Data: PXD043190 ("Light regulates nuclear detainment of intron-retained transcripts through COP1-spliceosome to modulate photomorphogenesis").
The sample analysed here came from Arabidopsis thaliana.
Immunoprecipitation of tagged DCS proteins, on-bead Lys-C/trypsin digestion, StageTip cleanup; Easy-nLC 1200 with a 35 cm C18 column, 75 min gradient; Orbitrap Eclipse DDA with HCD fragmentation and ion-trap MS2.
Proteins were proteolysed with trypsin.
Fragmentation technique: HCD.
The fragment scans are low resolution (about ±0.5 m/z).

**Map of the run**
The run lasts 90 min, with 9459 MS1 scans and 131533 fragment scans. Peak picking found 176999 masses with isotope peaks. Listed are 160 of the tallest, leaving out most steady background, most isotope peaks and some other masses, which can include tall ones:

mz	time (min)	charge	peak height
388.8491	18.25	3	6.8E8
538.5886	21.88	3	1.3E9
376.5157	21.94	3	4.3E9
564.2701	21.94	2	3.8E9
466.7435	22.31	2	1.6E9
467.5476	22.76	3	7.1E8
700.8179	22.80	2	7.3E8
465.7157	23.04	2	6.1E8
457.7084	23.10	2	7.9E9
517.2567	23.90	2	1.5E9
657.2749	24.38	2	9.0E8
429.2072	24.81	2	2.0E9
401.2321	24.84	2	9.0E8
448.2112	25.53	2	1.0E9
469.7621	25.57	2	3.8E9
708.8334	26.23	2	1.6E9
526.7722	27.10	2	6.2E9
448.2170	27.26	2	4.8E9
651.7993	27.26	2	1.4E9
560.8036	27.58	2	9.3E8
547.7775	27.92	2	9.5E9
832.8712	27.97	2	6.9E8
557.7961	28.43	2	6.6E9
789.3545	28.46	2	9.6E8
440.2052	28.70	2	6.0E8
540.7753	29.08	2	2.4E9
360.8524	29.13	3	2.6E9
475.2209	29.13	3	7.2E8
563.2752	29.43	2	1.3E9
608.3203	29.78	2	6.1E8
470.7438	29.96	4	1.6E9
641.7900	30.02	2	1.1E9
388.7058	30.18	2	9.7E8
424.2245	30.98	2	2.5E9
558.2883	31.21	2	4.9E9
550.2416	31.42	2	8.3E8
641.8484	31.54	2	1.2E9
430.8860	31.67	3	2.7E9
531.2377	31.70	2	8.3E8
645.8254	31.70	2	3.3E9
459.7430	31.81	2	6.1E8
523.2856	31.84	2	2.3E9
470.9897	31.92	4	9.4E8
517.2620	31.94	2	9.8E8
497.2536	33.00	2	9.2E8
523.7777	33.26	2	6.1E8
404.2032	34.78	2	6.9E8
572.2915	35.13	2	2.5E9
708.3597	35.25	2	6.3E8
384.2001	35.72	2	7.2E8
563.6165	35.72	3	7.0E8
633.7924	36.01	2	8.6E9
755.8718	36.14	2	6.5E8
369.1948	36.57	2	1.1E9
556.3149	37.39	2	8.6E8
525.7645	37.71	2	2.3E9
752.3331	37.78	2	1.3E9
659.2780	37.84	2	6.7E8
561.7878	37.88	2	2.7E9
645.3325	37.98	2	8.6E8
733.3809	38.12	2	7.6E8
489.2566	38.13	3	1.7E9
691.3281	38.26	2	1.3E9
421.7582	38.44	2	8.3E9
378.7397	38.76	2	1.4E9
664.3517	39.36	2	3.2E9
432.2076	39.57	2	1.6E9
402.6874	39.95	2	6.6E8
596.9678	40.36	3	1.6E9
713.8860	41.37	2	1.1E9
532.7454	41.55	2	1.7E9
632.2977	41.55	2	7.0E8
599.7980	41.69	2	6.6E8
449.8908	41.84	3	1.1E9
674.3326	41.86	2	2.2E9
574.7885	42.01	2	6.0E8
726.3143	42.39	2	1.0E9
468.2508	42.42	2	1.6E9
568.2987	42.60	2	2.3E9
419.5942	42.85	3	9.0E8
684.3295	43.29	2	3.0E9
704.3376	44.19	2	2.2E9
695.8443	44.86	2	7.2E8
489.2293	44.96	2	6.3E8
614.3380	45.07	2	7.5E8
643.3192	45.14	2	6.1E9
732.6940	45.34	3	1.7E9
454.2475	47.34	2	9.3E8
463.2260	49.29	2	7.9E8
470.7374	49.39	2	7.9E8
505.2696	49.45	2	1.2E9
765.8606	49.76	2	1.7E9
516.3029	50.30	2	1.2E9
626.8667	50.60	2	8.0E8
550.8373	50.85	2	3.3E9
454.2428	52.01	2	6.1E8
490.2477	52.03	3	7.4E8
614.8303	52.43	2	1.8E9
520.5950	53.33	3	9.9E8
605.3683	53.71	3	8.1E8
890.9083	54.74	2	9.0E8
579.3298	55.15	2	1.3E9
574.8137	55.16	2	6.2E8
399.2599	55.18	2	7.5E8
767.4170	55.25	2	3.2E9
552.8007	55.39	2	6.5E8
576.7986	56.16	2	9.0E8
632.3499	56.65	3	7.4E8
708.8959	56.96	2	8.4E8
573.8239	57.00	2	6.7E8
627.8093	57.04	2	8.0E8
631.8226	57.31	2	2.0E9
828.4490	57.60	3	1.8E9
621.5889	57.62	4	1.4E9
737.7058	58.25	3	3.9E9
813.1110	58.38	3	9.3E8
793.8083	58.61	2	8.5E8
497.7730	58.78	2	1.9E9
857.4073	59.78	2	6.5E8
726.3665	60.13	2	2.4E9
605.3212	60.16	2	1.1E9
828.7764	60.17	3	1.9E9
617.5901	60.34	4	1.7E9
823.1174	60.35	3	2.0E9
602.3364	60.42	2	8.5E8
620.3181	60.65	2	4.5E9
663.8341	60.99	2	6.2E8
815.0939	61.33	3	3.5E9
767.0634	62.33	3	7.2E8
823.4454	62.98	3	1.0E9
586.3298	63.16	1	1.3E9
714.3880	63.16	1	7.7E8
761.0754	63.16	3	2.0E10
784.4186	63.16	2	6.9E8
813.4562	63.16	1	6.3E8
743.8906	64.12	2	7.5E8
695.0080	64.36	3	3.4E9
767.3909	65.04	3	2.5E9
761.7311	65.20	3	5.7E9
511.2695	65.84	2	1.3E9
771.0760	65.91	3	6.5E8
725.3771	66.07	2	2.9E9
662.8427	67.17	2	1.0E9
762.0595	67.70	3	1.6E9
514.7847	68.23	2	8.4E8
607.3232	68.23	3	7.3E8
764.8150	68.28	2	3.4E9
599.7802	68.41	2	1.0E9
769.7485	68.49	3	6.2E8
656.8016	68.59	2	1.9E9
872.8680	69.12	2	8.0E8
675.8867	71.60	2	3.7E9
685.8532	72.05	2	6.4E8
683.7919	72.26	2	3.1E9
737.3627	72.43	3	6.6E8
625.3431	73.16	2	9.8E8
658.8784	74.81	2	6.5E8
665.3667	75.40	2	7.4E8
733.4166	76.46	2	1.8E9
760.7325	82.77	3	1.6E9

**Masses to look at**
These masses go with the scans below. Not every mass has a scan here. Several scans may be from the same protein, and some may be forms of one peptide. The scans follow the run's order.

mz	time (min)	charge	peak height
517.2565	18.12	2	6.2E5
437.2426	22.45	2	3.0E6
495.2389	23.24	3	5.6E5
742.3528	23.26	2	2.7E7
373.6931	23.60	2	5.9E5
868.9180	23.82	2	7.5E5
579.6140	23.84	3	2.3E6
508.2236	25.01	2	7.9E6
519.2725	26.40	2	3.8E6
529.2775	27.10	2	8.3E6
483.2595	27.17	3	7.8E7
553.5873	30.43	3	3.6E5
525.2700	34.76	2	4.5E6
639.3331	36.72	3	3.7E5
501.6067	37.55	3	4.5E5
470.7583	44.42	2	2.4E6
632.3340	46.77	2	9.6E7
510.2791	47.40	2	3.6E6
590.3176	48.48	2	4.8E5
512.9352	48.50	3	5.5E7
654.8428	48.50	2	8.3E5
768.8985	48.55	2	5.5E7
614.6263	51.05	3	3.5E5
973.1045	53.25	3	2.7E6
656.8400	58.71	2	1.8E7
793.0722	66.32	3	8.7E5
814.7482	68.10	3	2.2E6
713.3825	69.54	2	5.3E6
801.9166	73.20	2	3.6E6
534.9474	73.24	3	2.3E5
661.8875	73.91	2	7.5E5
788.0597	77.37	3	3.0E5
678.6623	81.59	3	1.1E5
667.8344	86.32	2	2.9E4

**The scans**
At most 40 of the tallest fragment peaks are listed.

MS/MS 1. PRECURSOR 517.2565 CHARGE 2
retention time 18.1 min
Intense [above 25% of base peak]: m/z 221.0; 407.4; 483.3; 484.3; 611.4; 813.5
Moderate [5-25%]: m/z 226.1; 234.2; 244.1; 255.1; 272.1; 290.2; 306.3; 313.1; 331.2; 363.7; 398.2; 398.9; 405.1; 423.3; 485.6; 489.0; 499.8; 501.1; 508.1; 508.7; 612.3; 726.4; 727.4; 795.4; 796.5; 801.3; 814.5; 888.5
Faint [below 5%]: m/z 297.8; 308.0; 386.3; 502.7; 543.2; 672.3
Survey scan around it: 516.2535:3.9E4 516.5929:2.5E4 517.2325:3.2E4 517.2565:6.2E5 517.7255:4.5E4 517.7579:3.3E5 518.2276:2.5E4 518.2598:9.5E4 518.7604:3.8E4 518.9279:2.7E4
Peptide call: GYSDKPNPR
P(correct): 99%
Protein: hypothetical protein (AT9943_LOCUS19608, A0A7G2F8W7)
Labelled peaks:
272.1 → y2
386.3 → y3
483.3 → y4
611.4 → y5
306.3 → y5^2
726.4 → y6
363.7 → y6^2
813.5 → y7
407.4 → y7^2
489.0 → y8^2
221.0 → b2
308.0 → b3
423.3 → b4
255.1 → y2-NH3
795.4 → y7-H2O
290.2 → b3-H2O
405.1 → b4-H2O
508.1 → p-H2O^2
484.3 → y4 13C
612.3 → y5 13C
727.4 → y6 13C
814.5 → y7 13C

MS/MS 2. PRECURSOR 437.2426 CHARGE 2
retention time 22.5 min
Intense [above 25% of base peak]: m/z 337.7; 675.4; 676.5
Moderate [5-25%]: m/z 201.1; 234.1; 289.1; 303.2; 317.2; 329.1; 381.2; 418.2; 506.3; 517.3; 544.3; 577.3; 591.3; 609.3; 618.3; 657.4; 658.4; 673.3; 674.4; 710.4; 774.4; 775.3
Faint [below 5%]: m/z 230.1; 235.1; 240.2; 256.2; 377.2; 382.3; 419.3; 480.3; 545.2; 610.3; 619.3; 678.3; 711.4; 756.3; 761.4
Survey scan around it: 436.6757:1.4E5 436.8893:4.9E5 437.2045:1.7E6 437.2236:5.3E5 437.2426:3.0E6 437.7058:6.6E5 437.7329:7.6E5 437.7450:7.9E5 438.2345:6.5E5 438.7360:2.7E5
Peptide call: no peptide assigned

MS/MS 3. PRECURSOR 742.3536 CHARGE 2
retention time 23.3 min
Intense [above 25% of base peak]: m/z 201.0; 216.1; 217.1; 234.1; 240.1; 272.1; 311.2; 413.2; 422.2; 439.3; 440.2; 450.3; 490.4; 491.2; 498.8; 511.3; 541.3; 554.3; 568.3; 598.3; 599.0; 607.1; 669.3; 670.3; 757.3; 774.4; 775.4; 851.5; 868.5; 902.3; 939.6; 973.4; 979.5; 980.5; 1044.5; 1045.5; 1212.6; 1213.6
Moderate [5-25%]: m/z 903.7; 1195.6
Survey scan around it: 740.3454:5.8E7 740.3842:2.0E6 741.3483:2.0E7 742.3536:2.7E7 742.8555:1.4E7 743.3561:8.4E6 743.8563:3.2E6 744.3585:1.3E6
Peptide call: EAAPAAAKPADEQQS
P(correct): 99%
Protein: 14-3-3-like protein GF14 chi (GRF1, P42643)
Labelled peaks:
234.1 → y2
491.2 → y4
774.4 → y7
902.3 → y8
973.4 → y9
1044.5 → y10
1212.6 → y12
607.1 → y12^2
201.0 → b2
272.1 → b3
511.3 → b6
1195.6 → y12-NH3
422.2 → b5-H2O
775.4 → y7 13C

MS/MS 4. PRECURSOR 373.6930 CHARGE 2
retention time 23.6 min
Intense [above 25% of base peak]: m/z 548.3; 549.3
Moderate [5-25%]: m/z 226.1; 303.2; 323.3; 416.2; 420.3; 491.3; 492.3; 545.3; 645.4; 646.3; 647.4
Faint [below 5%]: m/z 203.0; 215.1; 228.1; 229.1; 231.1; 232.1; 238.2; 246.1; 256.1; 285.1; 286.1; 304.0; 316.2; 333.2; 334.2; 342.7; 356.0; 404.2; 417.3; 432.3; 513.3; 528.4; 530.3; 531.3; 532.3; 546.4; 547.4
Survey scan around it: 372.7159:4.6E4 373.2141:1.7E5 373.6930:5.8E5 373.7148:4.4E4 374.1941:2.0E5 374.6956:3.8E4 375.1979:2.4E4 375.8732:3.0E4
Peptide call: TPGASSAR
P(correct): 99%
Protein: 14-3-3-like protein GF14 chi (GRF1, P42643)
Labelled peaks:
246.1 → y2
333.2 → y3
420.3 → y4
491.3 → y5
548.3 → y6
645.4 → y7
323.3 → y7^2
256.1 → b3
316.2 → y3-NH3
530.3 → y6-H2O
531.3 → y6-NH3
238.2 → b3-H2O
492.3 → y5 13C
549.3 → y6 13C

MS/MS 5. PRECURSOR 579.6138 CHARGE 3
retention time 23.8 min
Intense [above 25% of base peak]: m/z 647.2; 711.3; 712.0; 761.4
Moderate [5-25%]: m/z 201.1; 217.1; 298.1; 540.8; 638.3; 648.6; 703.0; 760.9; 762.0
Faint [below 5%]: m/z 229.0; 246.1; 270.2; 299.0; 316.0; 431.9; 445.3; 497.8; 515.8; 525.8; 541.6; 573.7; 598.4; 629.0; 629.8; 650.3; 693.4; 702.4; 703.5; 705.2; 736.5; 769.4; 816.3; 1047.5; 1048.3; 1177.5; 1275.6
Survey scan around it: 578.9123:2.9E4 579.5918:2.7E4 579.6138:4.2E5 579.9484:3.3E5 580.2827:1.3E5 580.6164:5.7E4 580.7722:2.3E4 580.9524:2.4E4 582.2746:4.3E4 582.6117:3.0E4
Peptide call: DTVEPDRTSSSTSQVK
P(correct): 90%
Protein: Dynamin-related protein 3A (DRP3A, Q8S944)
Labelled peaks:
246.1 → y2
736.5 → y7
540.8 → y10^2
598.4 → y11^2
647.2 → y12^2
711.3 → y13^2
760.9 → y14^2
217.1 → b2
316.0 → b3
445.3 → b4
229.0 → y2-NH3
1275.6 → y12-NH3
702.4 → y13-H2O^2
298.1 → b3-H2O
573.7 → p-H2O^3

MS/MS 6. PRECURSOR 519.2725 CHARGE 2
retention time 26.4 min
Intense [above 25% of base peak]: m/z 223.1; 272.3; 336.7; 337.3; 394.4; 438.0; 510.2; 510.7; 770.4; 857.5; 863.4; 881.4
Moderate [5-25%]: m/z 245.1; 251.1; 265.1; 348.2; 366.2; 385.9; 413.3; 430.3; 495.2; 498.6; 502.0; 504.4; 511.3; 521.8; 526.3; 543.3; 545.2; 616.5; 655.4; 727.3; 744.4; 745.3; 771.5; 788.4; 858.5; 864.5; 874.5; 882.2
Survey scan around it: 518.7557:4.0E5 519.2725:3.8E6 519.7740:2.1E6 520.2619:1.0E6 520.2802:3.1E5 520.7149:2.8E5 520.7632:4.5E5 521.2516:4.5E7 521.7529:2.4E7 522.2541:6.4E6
Peptide call: YSDEIVRR
P(correct): 99%
Protein: Large ribosomal subunit protein uL6c (RPL6, O23049)
Labelled peaks:
430.3 → y3
543.3 → y4
272.3 → y4^2
336.7 → y5^2
394.4 → y6^2
874.5 → y7
438.0 → y7^2
251.1 → b2
366.2 → b3
495.2 → b4
863.4 → b7
413.3 → y3-NH3
526.3 → y4-NH3
655.4 → y5-NH3
348.2 → b3-H2O
223.1 → a2
510.7 → p-H2O^2
864.5 → b7 13C

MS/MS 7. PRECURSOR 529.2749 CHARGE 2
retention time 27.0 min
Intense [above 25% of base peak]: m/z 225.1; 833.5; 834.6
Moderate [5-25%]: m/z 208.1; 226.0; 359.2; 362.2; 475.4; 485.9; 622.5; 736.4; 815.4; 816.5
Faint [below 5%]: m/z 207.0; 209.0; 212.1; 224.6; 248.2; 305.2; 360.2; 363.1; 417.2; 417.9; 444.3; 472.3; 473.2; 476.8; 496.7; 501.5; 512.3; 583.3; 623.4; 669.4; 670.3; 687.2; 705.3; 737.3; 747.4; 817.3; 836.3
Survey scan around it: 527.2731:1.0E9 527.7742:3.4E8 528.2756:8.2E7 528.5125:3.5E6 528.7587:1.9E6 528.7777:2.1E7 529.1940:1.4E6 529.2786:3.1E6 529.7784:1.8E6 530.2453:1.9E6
Peptide call: SHPNFIGGTK
P(correct): 99%
Protein: Dynamin-related protein 3A (DRP3A, Q8S944) (or a close relative)
Labelled peaks:
248.2 → y2
362.2 → y4
475.4 → y5
622.5 → y6
833.5 → y8
417.2 → y8^2
485.9 → y9^2
225.1 → b2
583.3 → b5
815.4 → y8-H2O
207.0 → b2-H2O
208.1 → b2-NH3
363.1 → y4 13C
623.4 → y6 13C
834.6 → y8 13C

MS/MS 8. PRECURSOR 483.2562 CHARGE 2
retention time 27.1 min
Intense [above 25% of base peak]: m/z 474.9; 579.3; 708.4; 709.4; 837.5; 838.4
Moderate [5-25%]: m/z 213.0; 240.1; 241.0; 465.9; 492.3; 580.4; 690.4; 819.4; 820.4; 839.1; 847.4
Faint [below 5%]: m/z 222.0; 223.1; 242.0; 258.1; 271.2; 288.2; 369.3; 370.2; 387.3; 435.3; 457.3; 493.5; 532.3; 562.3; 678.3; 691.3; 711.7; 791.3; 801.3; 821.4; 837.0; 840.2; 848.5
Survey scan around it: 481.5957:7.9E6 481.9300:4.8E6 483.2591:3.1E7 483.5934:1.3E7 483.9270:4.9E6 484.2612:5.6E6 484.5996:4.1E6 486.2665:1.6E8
Peptide call: KEESGFLR
P(correct): 99%
Protein: Large ribosomal subunit protein uL6c (RPL6, O23049)
Labelled peaks:
288.2 → y2
435.3 → y3
492.3 → y4
579.3 → y5
708.4 → y6
837.5 → y7
258.1 → b2
387.3 → b3
678.3 → b6
791.3 → b7
271.2 → y2-NH3
690.4 → y6-H2O
819.4 → y7-H2O
240.1 → b2-H2O
370.2 → b3-NH3
457.3 → b4-NH3
493.5 → y4 13C
580.4 → y5 13C
709.4 → y6 13C
838.4 → y7 13C

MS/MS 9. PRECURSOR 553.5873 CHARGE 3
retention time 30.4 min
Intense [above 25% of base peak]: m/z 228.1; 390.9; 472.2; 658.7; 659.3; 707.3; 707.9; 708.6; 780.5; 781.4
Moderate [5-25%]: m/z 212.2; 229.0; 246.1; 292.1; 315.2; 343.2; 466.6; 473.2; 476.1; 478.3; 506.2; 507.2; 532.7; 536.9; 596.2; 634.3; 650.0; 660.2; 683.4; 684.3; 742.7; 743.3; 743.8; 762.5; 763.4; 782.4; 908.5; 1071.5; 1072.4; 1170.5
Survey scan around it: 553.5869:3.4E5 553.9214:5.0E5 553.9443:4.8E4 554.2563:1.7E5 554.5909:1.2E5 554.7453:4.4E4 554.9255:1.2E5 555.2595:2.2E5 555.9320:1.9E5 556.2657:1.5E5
Peptide call: SSAPGGMYKPSGGYGDK
P(correct): 99%
Protein: Clathrin interactor EPSIN 2 (EPSIN2, Q67YI9)
Labelled peaks:
596.2 → y6
683.4 → y7
780.5 → y8
390.9 → y8^2
908.5 → y9
1071.5 → y10
658.7 → y13^2
707.3 → y14^2
472.2 → y14^3
742.7 → y15^2
246.1 → b3
343.2 → b4
532.7 → b11^2
762.5 → y8-H2O
763.4 → y8-NH3
650.0 → y13-H2O^2
228.1 → b3-H2O
315.2 → a4
684.3 → y7 13C
781.4 → y8 13C

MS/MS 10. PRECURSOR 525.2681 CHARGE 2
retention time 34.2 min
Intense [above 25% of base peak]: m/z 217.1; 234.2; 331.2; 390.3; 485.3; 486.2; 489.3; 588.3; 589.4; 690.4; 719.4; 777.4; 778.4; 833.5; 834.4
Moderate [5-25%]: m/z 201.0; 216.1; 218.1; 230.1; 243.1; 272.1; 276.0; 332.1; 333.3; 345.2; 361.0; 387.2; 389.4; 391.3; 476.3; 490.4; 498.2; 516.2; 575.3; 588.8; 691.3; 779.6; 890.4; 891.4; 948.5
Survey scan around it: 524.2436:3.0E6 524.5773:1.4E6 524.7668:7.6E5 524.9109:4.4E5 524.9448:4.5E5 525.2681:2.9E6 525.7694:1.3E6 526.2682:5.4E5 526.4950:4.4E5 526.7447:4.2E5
Peptide call: TDNMVVGVSK
P(correct): 99%
Protein: Large ribosomal subunit protein uL6c (RPL6, O23049)
Labelled peaks:
234.2 → y2
333.3 → y3
390.3 → y4
489.3 → y5
588.3 → y6
719.4 → y7
833.5 → y8
948.5 → y9
217.1 → b2
331.2 → b3
216.1 → y2-H2O
516.2 → p-H2O^2
391.3 → y4 13C
490.4 → y5 13C
834.4 → y8 13C

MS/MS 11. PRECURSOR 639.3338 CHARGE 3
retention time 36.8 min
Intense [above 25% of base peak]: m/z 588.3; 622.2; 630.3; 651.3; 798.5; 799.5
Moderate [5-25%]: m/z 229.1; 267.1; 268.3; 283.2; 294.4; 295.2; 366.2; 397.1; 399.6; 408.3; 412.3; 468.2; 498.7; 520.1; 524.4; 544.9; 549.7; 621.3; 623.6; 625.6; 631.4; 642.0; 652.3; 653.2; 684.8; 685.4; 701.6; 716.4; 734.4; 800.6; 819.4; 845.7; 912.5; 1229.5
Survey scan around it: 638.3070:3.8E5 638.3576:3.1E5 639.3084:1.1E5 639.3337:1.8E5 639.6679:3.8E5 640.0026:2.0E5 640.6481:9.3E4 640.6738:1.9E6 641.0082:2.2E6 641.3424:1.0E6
Peptide call: EHVTALPANNAPAPVASEK
P(correct): 90%
Protein: Putative E3 ubiquitin-protein ligase RF298 (RF298, Q0WPJ7)
Labelled peaks:
630.3 → y6
798.5 → y8
549.7 → y11^2
267.1 → b2
366.2 → b3
651.3 → b6
819.4 → b8
524.4 → b10^2
716.4 → y15-H2O^2
631.4 → y6 13C
652.3 → b6 13C
799.5 → y8 13C

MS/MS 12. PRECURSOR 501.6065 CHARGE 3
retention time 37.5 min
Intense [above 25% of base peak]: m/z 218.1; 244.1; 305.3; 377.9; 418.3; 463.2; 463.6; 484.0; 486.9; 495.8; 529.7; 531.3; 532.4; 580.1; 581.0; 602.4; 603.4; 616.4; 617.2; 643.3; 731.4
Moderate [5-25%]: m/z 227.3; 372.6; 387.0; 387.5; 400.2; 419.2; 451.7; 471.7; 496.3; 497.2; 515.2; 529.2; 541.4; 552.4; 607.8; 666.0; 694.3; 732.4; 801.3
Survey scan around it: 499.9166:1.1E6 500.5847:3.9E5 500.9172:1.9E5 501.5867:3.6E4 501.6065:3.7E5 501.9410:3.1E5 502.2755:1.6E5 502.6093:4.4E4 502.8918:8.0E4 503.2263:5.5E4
Peptide call: DGVKDKEEALLSAK
P(correct): 99%
Protein: K(+) efflux antiporter 2, chloroplastic (KEA2, O65272)
Labelled peaks:
218.1 → y2
305.3 → y3
418.3 → y4
531.3 → y5
602.4 → y6
731.4 → y7
552.4 → y10^2
616.4 → y11^2
666.0 → y12^2
694.3 → y13^2
463.2 → y13^3
400.2 → b4
515.2 → b5
387.0 → b7^2
451.7 → b8^2
486.9 → b9^2
377.9 → b7-H2O^2
244.1 → a3
643.3 → b6 or b12^2
495.8 → p-H2O^3
419.2 → y4 13C
732.4 → y7 13C

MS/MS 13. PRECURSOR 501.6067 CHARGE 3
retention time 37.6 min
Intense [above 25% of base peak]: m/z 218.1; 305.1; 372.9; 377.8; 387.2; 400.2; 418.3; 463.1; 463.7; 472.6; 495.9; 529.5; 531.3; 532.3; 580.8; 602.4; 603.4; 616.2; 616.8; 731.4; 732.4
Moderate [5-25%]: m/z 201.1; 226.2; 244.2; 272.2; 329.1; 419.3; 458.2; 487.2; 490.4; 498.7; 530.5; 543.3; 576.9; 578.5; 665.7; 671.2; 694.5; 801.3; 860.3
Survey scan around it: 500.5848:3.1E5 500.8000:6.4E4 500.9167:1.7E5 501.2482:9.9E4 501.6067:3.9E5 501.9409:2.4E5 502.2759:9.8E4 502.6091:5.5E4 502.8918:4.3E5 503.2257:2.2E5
Same precursor as scan 12 and at about the same time. Shared peaks include scan 12's y3, y4, y5, y6, y7, y11^2, y12^2 and y13^2.
Peptide call: DGVKDKEEALLSAK
P(correct): 99%
Protein: K(+) efflux antiporter 2, chloroplastic (KEA2, O65272)
Labelled peaks:
218.1 → y2
305.1 → y3
418.3 → y4
531.3 → y5
602.4 → y6
731.4 → y7
860.3 → y8
616.8 → y11^2
665.7 → y12^2
694.5 → y13^2
272.2 → b3
400.2 → b4
377.8 → b7-H2O^2
244.2 → a3
201.1 → y2-NH3 or b4^2
487.2 → b9^2 or a5
543.3 → b10^2 or y10-H2O^2
495.9 → p-H2O^3
419.3 → y4 13C
603.4 → y6 13C
732.4 → y7 13C

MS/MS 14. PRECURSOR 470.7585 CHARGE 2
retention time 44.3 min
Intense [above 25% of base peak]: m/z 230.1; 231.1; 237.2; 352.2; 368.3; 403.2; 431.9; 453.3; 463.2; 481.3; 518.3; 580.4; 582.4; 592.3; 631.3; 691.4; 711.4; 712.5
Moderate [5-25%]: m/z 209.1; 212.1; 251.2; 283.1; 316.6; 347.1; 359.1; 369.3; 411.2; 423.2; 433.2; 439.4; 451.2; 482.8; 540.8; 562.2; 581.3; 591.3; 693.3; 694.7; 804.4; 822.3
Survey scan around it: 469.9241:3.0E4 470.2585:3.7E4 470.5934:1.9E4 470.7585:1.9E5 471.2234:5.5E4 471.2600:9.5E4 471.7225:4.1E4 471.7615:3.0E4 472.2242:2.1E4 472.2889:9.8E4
Peptide call: TQETLHVL
P(correct): 99%
Protein: Dynamin-related protein 3A (DRP3A, Q8S944)
Labelled peaks:
368.3 → y3
481.3 → y4
582.4 → y5
711.4 → y6
230.1 → b2
359.1 → b3
212.1 → b2-H2O
369.3 → y3 13C
712.5 → y6 13C

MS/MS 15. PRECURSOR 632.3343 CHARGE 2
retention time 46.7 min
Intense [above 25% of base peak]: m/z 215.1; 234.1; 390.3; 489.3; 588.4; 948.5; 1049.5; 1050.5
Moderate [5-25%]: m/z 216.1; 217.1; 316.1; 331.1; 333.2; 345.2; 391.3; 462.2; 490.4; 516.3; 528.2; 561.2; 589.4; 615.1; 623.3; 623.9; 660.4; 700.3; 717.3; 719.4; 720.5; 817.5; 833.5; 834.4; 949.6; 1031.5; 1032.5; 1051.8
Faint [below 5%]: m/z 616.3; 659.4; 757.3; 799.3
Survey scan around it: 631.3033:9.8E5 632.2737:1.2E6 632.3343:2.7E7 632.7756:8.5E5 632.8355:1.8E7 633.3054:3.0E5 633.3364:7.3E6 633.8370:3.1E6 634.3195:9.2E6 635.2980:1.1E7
Against scan 10, this peptide measures about 214.13 Da heavier. Shared peaks include scan 10's y2, y3, y4, y5, y6, y7, y8 and y9.
Peptide call: TLTDNMVVGVSK
P(correct): 99%
Protein: Large ribosomal subunit protein uL6c (RPL6, O23049)
Labelled peaks:
234.1 → y2
333.2 → y3
390.3 → y4
489.3 → y5
588.4 → y6
719.4 → y7
833.5 → y8
948.5 → y9
1049.5 → y10
215.1 → b2
1031.5 → y10-H2O
1032.5 → y10-NH3
516.3 → y10-H2O^2
528.2 → b5-NH3
659.4 → b6-NH3
757.3 → b7-H2O
623.3 → p-H2O^2
391.3 → y4 13C
490.4 → y5 13C
589.4 → y6 13C
720.5 → y7 13C
834.4 → y8 13C
1050.5 → y10 13C

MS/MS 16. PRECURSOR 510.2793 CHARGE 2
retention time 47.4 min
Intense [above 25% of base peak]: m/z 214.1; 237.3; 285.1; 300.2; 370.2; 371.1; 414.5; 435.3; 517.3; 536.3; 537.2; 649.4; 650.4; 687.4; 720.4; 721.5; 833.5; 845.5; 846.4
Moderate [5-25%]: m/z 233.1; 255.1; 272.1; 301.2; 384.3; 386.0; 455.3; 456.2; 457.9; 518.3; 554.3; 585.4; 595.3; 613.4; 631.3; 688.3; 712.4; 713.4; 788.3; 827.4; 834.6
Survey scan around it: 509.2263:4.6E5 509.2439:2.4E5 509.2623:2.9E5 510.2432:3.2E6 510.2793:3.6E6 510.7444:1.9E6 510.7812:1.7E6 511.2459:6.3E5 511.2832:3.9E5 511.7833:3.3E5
Peptide call: GELALTYPR
P(correct): 99%
Protein: Large ribosomal subunit protein uL6c (RPL6, O23049)
Labelled peaks:
435.3 → y3
536.3 → y4
649.4 → y5
720.4 → y6
833.5 → y7
300.2 → b3
585.4 → b6
845.5 → b8
255.1 → y2-NH3
827.4 → b8-H2O
272.1 → y2 or a3
537.2 → y4 13C
650.4 → y5 13C
721.5 → y6 13C
834.6 → y7 13C
846.4 → b8 13C

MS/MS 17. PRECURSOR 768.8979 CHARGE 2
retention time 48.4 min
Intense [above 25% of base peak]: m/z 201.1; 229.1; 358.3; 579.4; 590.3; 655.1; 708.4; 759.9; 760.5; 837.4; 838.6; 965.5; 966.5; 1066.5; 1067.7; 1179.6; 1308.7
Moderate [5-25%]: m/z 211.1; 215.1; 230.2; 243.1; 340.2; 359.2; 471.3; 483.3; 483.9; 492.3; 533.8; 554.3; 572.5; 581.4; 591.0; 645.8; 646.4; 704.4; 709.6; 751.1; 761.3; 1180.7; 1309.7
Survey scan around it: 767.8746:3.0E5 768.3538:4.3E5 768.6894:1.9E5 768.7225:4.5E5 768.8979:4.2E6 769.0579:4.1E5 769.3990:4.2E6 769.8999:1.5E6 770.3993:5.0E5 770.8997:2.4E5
Compared with scan 8, the neutral mass is about 571.28 Da heavier. Shared peaks include that scan's y4, y5, y6 and y7.
Peptide call: EVELTKEESGFLR
P(correct): 99%
Protein: Large ribosomal subunit protein uL6c (RPL6, O23049)
Labelled peaks:
492.3 → y4
579.4 → y5
708.4 → y6
837.4 → y7
965.5 → y8
483.3 → y8^2
1066.5 → y9
533.8 → y9^2
1179.6 → y10
590.3 → y10^2
1308.7 → y11
655.1 → y11^2
704.4 → y12^2
229.1 → b2
358.3 → b3
471.3 → b4
572.5 → b5
581.4 → y10-H2O^2
645.8 → y11-H2O^2
211.1 → b2-H2O
340.2 → b3-H2O
554.3 → b5-H2O
201.1 → a2
759.9 → p-H2O^2
359.2 → b3 13C
709.6 → y6 13C
838.6 → y7 13C
966.5 → y8 13C
1067.7 → y9 13C
1180.7 → y10 13C
1309.7 → y11 13C

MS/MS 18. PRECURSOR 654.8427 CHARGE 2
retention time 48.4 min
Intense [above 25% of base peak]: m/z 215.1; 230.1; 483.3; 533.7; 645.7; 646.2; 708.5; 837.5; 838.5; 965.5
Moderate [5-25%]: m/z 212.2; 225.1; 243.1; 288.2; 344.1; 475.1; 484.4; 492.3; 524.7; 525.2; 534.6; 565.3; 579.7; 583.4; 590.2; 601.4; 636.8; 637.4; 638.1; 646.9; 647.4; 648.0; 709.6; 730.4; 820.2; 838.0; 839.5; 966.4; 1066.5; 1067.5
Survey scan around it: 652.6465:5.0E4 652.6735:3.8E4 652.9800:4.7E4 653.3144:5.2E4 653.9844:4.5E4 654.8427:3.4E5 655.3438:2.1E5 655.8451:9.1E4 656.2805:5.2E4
Against scan 17, this peptide measures about 228.11 Da lighter. Shared peaks include scan 17's y4, y6, y7, y8, y8^2, y9, y9^2 and y10^2. Moved by the same mass: that scan's b4 to 243.1 (b2 here), b5 to 344.1 (b3 here).
Peptide call: ELTKEESGFLR
P(correct): 99%
Protein: Large ribosomal subunit protein uL6c (RPL6, O23049)
Labelled peaks:
288.2 → y2
492.3 → y4
708.5 → y6
837.5 → y7
965.5 → y8
483.3 → y8^2
1066.5 → y9
533.7 → y9^2
590.2 → y10^2
243.1 → b2
344.1 → b3
601.4 → b5
730.4 → b6
524.7 → y9-H2O^2
225.1 → b2-H2O
583.4 → b5-H2O
215.1 → a2
646.2 → p-H2O^2
709.6 → y6 13C
966.4 → y8 13C
1067.5 → y9 13C

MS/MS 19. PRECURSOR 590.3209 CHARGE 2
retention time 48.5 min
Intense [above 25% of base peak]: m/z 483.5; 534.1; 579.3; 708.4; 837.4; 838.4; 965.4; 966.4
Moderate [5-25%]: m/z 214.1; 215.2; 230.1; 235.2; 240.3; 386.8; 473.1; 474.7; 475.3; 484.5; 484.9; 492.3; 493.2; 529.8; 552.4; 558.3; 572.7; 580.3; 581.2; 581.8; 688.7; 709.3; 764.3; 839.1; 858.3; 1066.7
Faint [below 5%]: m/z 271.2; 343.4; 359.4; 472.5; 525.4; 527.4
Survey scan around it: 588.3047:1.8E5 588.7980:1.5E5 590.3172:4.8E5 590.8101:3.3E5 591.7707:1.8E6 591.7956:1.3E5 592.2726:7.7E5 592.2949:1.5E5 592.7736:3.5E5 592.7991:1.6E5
Compared with scan 18, this peptide measures about 129.04 Da lighter. The two peak together, so the shorter may have broken off the longer in the ion source. Recurring here: that scan's y4, y6, y7, y8, y8^2, y9 and y9^2. Shifted by that mass: that scan's b3 to 215.2 (b2 here).
Peptide call: LTKEESGFLR
P(correct): 99%
Protein: Large ribosomal subunit protein uL6c (RPL6, O23049)
Labelled peaks:
492.3 → y4
579.3 → y5
708.4 → y6
837.4 → y7
965.4 → y8
483.5 → y8^2
1066.7 → y9
534.1 → y9^2
215.2 → b2
343.4 → b3
271.2 → y2-NH3
475.3 → y4-NH3
581.2 → p-H2O^2
580.3 → y5 13C
709.3 → y6 13C
838.4 → y7 13C
966.4 → y8 13C

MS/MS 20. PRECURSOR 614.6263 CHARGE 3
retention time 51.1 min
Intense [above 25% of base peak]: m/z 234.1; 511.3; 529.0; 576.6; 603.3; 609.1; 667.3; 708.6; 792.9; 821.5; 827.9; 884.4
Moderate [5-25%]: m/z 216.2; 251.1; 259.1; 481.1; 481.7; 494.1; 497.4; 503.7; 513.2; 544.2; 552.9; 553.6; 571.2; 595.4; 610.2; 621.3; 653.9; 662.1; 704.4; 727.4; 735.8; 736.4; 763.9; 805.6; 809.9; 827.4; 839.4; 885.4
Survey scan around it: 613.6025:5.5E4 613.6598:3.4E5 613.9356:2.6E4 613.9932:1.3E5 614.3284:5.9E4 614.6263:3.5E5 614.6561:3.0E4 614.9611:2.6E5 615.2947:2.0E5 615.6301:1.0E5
Peptide call: NGSLHDFLHLSEEESK
P(correct): 99%
Protein: Protein STRUBBELIG-RECEPTOR FAMILY 6 (SRF6, Q9C8M9)
Labelled peaks:
234.1 → y2
621.3 → y5
821.5 → y7
735.8 → y12^2
576.6 → y15^3
259.1 → b3
884.4 → b8
511.3 → b9^2
839.4 → b15-H2O^2
885.4 → b8 13C

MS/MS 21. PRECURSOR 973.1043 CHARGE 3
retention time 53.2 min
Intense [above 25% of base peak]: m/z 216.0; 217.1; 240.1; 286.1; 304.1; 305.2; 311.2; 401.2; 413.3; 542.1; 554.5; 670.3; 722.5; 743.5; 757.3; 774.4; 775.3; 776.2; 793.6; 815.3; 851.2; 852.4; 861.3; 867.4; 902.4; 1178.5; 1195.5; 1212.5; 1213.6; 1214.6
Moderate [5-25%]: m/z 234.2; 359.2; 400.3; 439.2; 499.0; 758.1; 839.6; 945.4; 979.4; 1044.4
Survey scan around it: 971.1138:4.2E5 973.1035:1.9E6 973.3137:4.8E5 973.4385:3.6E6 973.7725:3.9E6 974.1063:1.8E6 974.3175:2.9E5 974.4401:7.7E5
Relative to scan 3, this peptide measures about 1433.60 Da heavier. Shared peaks include that scan's y2, y7, y8, y10 and y12.
Peptide call: TSDMQDDVADDIKEAAPAAAKPADEQQS
P(correct): 90%
Protein: 14-3-3-like protein GF14 chi (GRF1, P42643)
Labelled peaks:
234.2 → y2
774.4 → y7
902.4 → y8
1044.4 → y10
1212.5 → y12
1178.5 → y23^2
304.1 → b3
217.1 → y2-NH3
757.3 → y7-NH3
286.1 → b3-H2O
945.4 → b9-H2O
775.3 → y7 13C
1213.6 → y12 13C

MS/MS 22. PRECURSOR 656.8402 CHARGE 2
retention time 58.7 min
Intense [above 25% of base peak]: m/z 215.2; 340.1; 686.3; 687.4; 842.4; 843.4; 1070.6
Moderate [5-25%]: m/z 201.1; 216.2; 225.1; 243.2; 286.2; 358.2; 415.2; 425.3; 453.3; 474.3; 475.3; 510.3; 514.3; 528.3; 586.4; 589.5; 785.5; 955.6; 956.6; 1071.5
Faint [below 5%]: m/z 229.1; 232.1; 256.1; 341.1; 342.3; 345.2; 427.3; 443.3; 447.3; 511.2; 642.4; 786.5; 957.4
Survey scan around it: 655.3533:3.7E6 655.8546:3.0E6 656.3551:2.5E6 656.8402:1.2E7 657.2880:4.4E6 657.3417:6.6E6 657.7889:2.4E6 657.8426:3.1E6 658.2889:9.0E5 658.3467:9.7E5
Peptide call: EIDIGVPDEIGR
P(correct): 99%
Protein: Cell division control protein 48 homolog A (CDC48A, P54609) (or a close relative)
Labelled peaks:
232.1 → y2
345.2 → y3
474.3 → y4
686.3 → y6
785.5 → y7
842.4 → y8
955.6 → y9
1070.6 → y10
243.2 → b2
358.2 → b3
528.3 → b5
225.1 → b2-H2O
340.1 → b3-H2O
453.3 → b4-H2O
510.3 → b5-H2O
215.2 → a2
443.3 → a4
475.3 → y4 13C
511.2 → b5-H2O 13C
687.4 → y6 13C
786.5 → y7 13C
843.4 → y8 13C
956.6 → y9 13C
1071.5 → y10 13C

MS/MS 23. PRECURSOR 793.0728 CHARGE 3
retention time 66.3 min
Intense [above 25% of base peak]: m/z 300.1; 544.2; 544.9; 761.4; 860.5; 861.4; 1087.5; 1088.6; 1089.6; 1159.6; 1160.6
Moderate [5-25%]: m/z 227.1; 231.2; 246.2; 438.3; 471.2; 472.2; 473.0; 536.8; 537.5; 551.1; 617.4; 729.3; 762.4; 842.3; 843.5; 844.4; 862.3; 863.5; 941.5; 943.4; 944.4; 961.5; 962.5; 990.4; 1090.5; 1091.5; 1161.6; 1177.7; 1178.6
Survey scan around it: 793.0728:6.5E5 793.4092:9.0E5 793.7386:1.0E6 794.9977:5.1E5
Peptide call: LPNPEPIVTESLPEEDEEIVK
P(correct): 99%
Protein: 3-hydroxy-3-methylglutaryl-coenzyme A reductase 1 (HMG1, P14891)
Labelled peaks:
246.2 → y2
617.4 → y5
861.4 → y7
990.4 → y8
1087.5 → y9
544.2 → y9^2
551.1 → b5
761.4 → b7
860.5 → b8
961.5 → b9
1177.7 → b11
471.2 → y4-NH3
536.8 → b10-H2O^2
1159.6 → b11-H2O
762.4 → b7 13C
862.3 → y7 13C
1088.6 → y9 13C
1160.6 → b11-H2O 13C

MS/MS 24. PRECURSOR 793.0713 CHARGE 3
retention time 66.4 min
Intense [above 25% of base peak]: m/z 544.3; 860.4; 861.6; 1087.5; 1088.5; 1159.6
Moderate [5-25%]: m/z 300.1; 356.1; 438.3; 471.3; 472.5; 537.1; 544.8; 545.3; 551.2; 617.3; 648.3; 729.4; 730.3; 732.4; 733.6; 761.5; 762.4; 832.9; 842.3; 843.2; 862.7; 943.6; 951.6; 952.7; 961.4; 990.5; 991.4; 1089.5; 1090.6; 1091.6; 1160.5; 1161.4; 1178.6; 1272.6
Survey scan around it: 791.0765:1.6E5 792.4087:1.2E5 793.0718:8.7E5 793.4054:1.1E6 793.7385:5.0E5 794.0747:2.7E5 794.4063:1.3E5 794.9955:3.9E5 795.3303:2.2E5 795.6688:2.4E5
The same precursor as scan 23 and at about the same time. Recurring here: scan 23's b7, b8, b9, y5, y7, y8, y9 and y9^2.
Peptide call: LPNPEPIVTESLPEEDEEIVK
P(correct): 99%
Protein: 3-hydroxy-3-methylglutaryl-coenzyme A reductase 1 (HMG1, P14891)
Labelled peaks:
617.3 → y5
732.4 → y6
861.6 → y7
990.5 → y8
1087.5 → y9
544.3 → y9^2
551.2 → b5
648.3 → b6
761.5 → b7
860.4 → b8
961.4 → b9
471.3 → y4-NH3
943.6 → b9-H2O
1159.6 → b11-H2O
1272.6 → b12-H2O
862.7 → y7 13C
991.4 → y8 13C
1088.5 → y9 13C
1160.5 → b11-H2O 13C

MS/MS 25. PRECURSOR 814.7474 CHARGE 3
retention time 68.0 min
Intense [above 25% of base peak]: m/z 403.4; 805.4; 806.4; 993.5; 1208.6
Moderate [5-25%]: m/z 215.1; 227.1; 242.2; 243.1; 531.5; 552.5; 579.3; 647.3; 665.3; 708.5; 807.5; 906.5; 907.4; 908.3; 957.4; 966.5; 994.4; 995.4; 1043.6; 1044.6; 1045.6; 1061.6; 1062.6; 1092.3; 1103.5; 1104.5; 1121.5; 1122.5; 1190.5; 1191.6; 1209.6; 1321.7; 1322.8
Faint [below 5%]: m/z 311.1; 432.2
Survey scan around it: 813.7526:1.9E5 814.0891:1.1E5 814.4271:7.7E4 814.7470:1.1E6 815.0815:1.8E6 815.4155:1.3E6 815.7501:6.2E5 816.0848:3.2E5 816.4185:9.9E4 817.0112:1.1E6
Peptide call: ELLATHPGLEFLQSTPEFQER
P(correct): 99%
Protein: Serine/threonine protein phosphatase 2A regulatory subunit B''beta (B''BETA, Q5QIT3) (or a close relative)
Labelled peaks:
432.2 → y3
579.3 → y4
708.5 → y5
805.4 → y6
403.4 → y6^2
906.5 → y7
993.5 → y8
1121.5 → y9
243.1 → b2
665.3 → b6
1061.6 → b10
531.5 → b10^2
1208.6 → b11
1321.7 → b12
1103.5 → y9-H2O
647.3 → b6-H2O
1043.6 → b10-H2O
215.1 → a2
806.4 → y6 13C
907.4 → y7 13C
994.4 → y8 13C
1062.6 → b10 13C
1209.6 → b11 13C
1322.8 → b12 13C

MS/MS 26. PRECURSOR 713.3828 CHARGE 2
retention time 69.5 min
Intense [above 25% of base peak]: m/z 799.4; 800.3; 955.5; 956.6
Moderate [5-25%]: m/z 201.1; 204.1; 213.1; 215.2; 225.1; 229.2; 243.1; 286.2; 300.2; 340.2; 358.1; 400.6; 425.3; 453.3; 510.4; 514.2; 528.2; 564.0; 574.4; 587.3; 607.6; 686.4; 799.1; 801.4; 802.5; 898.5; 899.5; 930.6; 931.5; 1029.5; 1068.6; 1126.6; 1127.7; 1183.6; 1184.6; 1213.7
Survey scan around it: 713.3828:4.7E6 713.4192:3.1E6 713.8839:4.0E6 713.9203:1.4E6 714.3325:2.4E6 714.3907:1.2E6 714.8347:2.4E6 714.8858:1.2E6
Relative to scan 22, this peptide measures about 113.09 Da heavier. Shared peaks include scan 22's b2, b3 and b5. Moved by the same mass: scan 22's y4 to 587.3 (y5 here), y6 to 799.4 (y7 here), y7 to 898.5 (y8 here), y8 to 955.5 (y9 here), y9 to 1068.6 (y10 here).
Peptide call: EIDIGVPDEIGRL
P(correct): 99%
Protein: Cell division control protein 48 homolog A (CDC48A, P54609) (or a close relative)
Labelled peaks:
587.3 → y5
799.4 → y7
898.5 → y8
955.5 → y9
1068.6 → y10
1183.6 → y11
243.1 → b2
358.1 → b3
528.2 → b5
225.1 → b2-H2O
340.2 → b3-H2O
453.3 → b4-H2O
215.2 → a2
800.3 → y7 13C
899.5 → y8 13C
956.6 → y9 13C
1184.6 → y11 13C

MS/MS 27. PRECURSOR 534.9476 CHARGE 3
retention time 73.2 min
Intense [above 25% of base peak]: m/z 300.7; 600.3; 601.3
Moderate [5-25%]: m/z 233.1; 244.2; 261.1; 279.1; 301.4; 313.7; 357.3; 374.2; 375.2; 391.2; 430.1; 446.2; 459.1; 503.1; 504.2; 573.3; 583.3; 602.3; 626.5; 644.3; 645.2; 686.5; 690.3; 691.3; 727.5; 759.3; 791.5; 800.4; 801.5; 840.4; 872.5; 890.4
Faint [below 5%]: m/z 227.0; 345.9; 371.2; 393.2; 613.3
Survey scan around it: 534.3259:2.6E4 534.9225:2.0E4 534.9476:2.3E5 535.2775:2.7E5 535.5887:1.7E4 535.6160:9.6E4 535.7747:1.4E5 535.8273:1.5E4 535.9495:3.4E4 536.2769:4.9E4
Peptide call: LFDQWLSLPEAQR
P(correct): 99%
Protein: Serine/threonine protein phosphatase 2A regulatory subunit B''beta (B''BETA, Q5QIT3) (or a close relative)
Labelled peaks:
374.2 → y3
503.1 → y4
600.3 → y5
300.7 → y5^2
800.4 → y7
261.1 → b2
690.3 → b5
890.4 → b7
446.2 → b7^2
583.3 → y5-NH3
393.2 → b6-H2O^2
872.5 → b7-H2O
233.1 → a2
601.3 → y5 13C

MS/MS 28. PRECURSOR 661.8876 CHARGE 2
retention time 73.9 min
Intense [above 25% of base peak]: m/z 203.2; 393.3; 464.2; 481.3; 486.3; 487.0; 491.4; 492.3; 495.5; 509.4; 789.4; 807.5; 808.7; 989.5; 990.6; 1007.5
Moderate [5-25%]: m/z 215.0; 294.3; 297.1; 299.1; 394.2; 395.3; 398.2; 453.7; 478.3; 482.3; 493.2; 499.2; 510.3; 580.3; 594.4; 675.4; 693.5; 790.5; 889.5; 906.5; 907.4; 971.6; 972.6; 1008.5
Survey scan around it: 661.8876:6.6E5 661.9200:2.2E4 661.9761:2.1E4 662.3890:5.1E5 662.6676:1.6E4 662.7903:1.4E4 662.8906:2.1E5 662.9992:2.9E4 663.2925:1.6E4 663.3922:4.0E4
Peptide call: QPIAVPSNVTIAL
P(correct): 99%
Protein: Large ribosomal subunit protein uL6c (RPL6, O23049)
Labelled peaks:
203.2 → y2
509.4 → b5
693.5 → b7
807.5 → b8
906.5 → b9
1007.5 → b10
393.3 → b4-NH3
491.4 → b5-H2O
492.3 → b5-NH3
675.4 → b7-H2O
789.4 → b8-H2O
889.5 → b9-NH3
989.5 → b10-H2O
481.3 → a5
394.2 → b4-NH3 13C
493.2 → b5-NH3 13C
510.3 → b5 13C
808.7 → b8 13C
907.4 → b9 13C
990.6 → b10-H2O 13C
1008.5 → b10 13C

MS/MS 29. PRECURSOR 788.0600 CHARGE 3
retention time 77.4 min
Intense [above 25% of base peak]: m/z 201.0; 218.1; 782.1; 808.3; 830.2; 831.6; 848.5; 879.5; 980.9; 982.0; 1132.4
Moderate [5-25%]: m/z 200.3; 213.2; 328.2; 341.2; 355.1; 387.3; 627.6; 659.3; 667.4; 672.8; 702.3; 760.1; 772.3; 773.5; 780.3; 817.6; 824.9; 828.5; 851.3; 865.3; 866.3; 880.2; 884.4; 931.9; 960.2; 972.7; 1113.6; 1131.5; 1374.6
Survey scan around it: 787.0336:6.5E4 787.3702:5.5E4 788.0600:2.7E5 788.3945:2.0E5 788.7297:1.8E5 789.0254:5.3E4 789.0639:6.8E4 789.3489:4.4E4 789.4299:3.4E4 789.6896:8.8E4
Peptide call: VLDATSNEPWGPHGSLLADLAQA
P(correct): 90%
Protein: Clathrin interactor EPSIN 2 (EPSIN2, Q67YI9)
Labelled peaks:
218.1 → y2
931.9 → y18^2
982.0 → y19^2
1132.4 → y22^2
213.2 → b2
328.2 → b3
830.2 → b8
1113.6 → b10
980.9 → b19^2
201.0 → y2-NH3
200.3 → b4^2 or y2-H2O
831.6 → y16^2 or b16^2
782.1 → p-H2O^3

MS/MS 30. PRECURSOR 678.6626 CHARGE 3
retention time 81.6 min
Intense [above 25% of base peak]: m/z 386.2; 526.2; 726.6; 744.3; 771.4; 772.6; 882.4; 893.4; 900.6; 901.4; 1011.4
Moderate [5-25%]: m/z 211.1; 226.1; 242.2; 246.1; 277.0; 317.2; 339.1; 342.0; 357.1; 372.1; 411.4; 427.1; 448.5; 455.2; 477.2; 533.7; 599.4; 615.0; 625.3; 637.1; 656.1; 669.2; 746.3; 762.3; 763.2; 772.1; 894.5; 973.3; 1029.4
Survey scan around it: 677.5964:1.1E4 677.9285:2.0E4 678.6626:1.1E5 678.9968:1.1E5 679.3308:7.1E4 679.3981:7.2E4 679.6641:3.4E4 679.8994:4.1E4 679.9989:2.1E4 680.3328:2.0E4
Peptide call: ENLFEEMLQEPDEIAVK
P(correct): 90%
Protein: Dynamin-related protein 3A (DRP3A, Q8S944)
Labelled peaks:
246.1 → y2
317.2 → y3
771.4 → y7
386.2 → y7^2
900.6 → y8
637.1 → y11^2
357.1 → b3
762.3 → b6
893.4 → b7
226.1 → b2-H2O
339.1 → b3-H2O
744.3 → b6-H2O
894.5 → b7 13C

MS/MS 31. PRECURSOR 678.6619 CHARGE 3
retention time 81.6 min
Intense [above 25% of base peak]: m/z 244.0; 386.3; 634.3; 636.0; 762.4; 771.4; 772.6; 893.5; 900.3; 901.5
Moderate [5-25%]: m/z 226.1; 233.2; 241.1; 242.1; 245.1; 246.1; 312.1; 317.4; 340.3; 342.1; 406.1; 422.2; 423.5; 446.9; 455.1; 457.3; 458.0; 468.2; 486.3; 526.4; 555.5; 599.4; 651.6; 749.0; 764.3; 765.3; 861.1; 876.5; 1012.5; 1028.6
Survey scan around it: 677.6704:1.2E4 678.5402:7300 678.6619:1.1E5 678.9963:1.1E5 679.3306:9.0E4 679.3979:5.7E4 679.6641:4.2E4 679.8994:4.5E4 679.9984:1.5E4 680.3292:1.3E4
Same precursor as scan 30 and at about the same time. The peaks in common include that scan's b6, b7, y3, y7, y7^2 and y8.
Peptide call: ENLFEEMLQEPDEIAVK
P(correct): 99%
Protein: Dynamin-related protein 3A (DRP3A, Q8S944)
Labelled peaks:
317.4 → y3
771.4 → y7
386.3 → y7^2
900.3 → y8
1028.6 → y9
244.0 → b2
762.4 → b6
893.5 → b7
226.1 → b2-H2O
486.3 → b4-H2O
901.5 → y8 13C

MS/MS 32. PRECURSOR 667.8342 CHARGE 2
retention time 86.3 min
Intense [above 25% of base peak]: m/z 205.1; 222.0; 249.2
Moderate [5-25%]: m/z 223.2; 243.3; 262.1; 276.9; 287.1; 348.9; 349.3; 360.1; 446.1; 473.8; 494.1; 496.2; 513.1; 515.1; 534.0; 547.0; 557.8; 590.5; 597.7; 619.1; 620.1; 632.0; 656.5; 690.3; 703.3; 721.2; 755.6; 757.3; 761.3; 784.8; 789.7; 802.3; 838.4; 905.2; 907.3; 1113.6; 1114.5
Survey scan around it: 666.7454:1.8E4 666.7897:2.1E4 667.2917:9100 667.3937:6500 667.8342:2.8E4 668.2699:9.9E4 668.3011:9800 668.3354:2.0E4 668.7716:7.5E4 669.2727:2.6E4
Peptide call: not identified

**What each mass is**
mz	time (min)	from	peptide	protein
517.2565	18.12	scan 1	GYSDKPNPR	hypothetical protein (A0A7G2F8W7)
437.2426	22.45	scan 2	unknown	-
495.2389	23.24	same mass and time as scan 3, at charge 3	EAAPAAAKPADEQQS	GRF1
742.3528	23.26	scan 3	EAAPAAAKPADEQQS	GRF1
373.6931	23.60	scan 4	TPGASSAR	GRF1
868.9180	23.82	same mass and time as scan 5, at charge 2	DTVEPDRTSSSTSQVK	DRP3A
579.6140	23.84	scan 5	DTVEPDRTSSSTSQVK	DRP3A
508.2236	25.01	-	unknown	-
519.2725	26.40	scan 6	YSDEIVRR	RPL6
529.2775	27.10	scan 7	SHPNFIGGTK	DRP3A (or a close relative)
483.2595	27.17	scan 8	KEESGFLR	RPL6
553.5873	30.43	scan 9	SSAPGGMYKPSGGYGDK	EPSIN2
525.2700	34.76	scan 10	TDNMVVGVSK	RPL6
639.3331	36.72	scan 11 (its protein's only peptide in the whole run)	EHVTALPANNAPAPVASEK	RF298 (rests on one peptide)
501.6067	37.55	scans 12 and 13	DGVKDKEEALLSAK	KEA2
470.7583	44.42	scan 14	TQETLHVL	DRP3A
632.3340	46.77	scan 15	TLTDNMVVGVSK	RPL6
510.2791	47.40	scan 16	GELALTYPR	RPL6
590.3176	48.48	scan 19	LTKEESGFLR	RPL6
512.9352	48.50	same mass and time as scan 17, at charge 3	EVELTKEESGFLR	RPL6
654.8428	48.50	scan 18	ELTKEESGFLR	RPL6
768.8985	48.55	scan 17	EVELTKEESGFLR	RPL6
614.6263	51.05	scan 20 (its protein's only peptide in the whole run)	NGSLHDFLHLSEEESK	SRF6 (rests on one peptide)
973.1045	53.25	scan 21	TSDMQDDVADDIKEAAPAAAKPADEQQS	GRF1
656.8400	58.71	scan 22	EIDIGVPDEIGR	CDC48A (or a close relative)
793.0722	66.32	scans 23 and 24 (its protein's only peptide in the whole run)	LPNPEPIVTESLPEEDEEIVK	HMG1 (rests on one peptide)
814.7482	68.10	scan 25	ELLATHPGLEFLQSTPEFQER	B''BETA (or a close relative)
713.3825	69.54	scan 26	EIDIGVPDEIGRL	CDC48A (or a close relative)
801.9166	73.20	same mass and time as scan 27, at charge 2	LFDQWLSLPEAQR	B''BETA (or a close relative)
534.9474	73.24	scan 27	LFDQWLSLPEAQR	B''BETA (or a close relative)
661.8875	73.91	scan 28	QPIAVPSNVTIAL	RPL6
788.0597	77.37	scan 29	VLDATSNEPWGPHGSLLADLAQA	EPSIN2
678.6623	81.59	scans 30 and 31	ENLFEEMLQEPDEIAVK	DRP3A
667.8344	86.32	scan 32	unknown	-

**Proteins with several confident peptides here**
- Scans 3, 4 and 21: 3 peptides of 14-3-3-like protein GF14 chi (GRF1, P42643). These scans cover residues 3-10 and 240-267 of its 267 residues.
- Scans 5, 7, 14, 30 and 31: 4 peptides of Dynamin-related protein 3A (DRP3A, Q8S944). These scans cover residues 525-534, 557-572, 719-735 and 739-746 of its 808 residues. 1 of the peptides could also come from a close relative.
- Scans 6, 8, 10, 15, 16, 17, 18, 19 and 28: 9 peptides of Large ribosomal subunit protein uL6c (RPL6, O23049). These scans cover residues 49-61, 73-94, 113-124 and 207-214 of its 223 residues.
- Scans 9 and 29: 2 peptides of Clathrin interactor EPSIN 2 (EPSIN2, Q67YI9). These scans cover residues 30-52 and 162-178 of its 895 residues.
- Scans 22 and 26: 2 peptides of Cell division control protein 48 homolog A (CDC48A, P54609). These scans cover residues 369-381 of its 809 residues. Each could also come from a close relative.
- Scans 25 and 27: 2 peptides of Serine/threonine protein phosphatase 2A regulatory subunit B''beta (B''BETA, Q5QIT3). These scans cover residues 38-50 and 240-260 of its 536 residues. Each could also come from a close relative.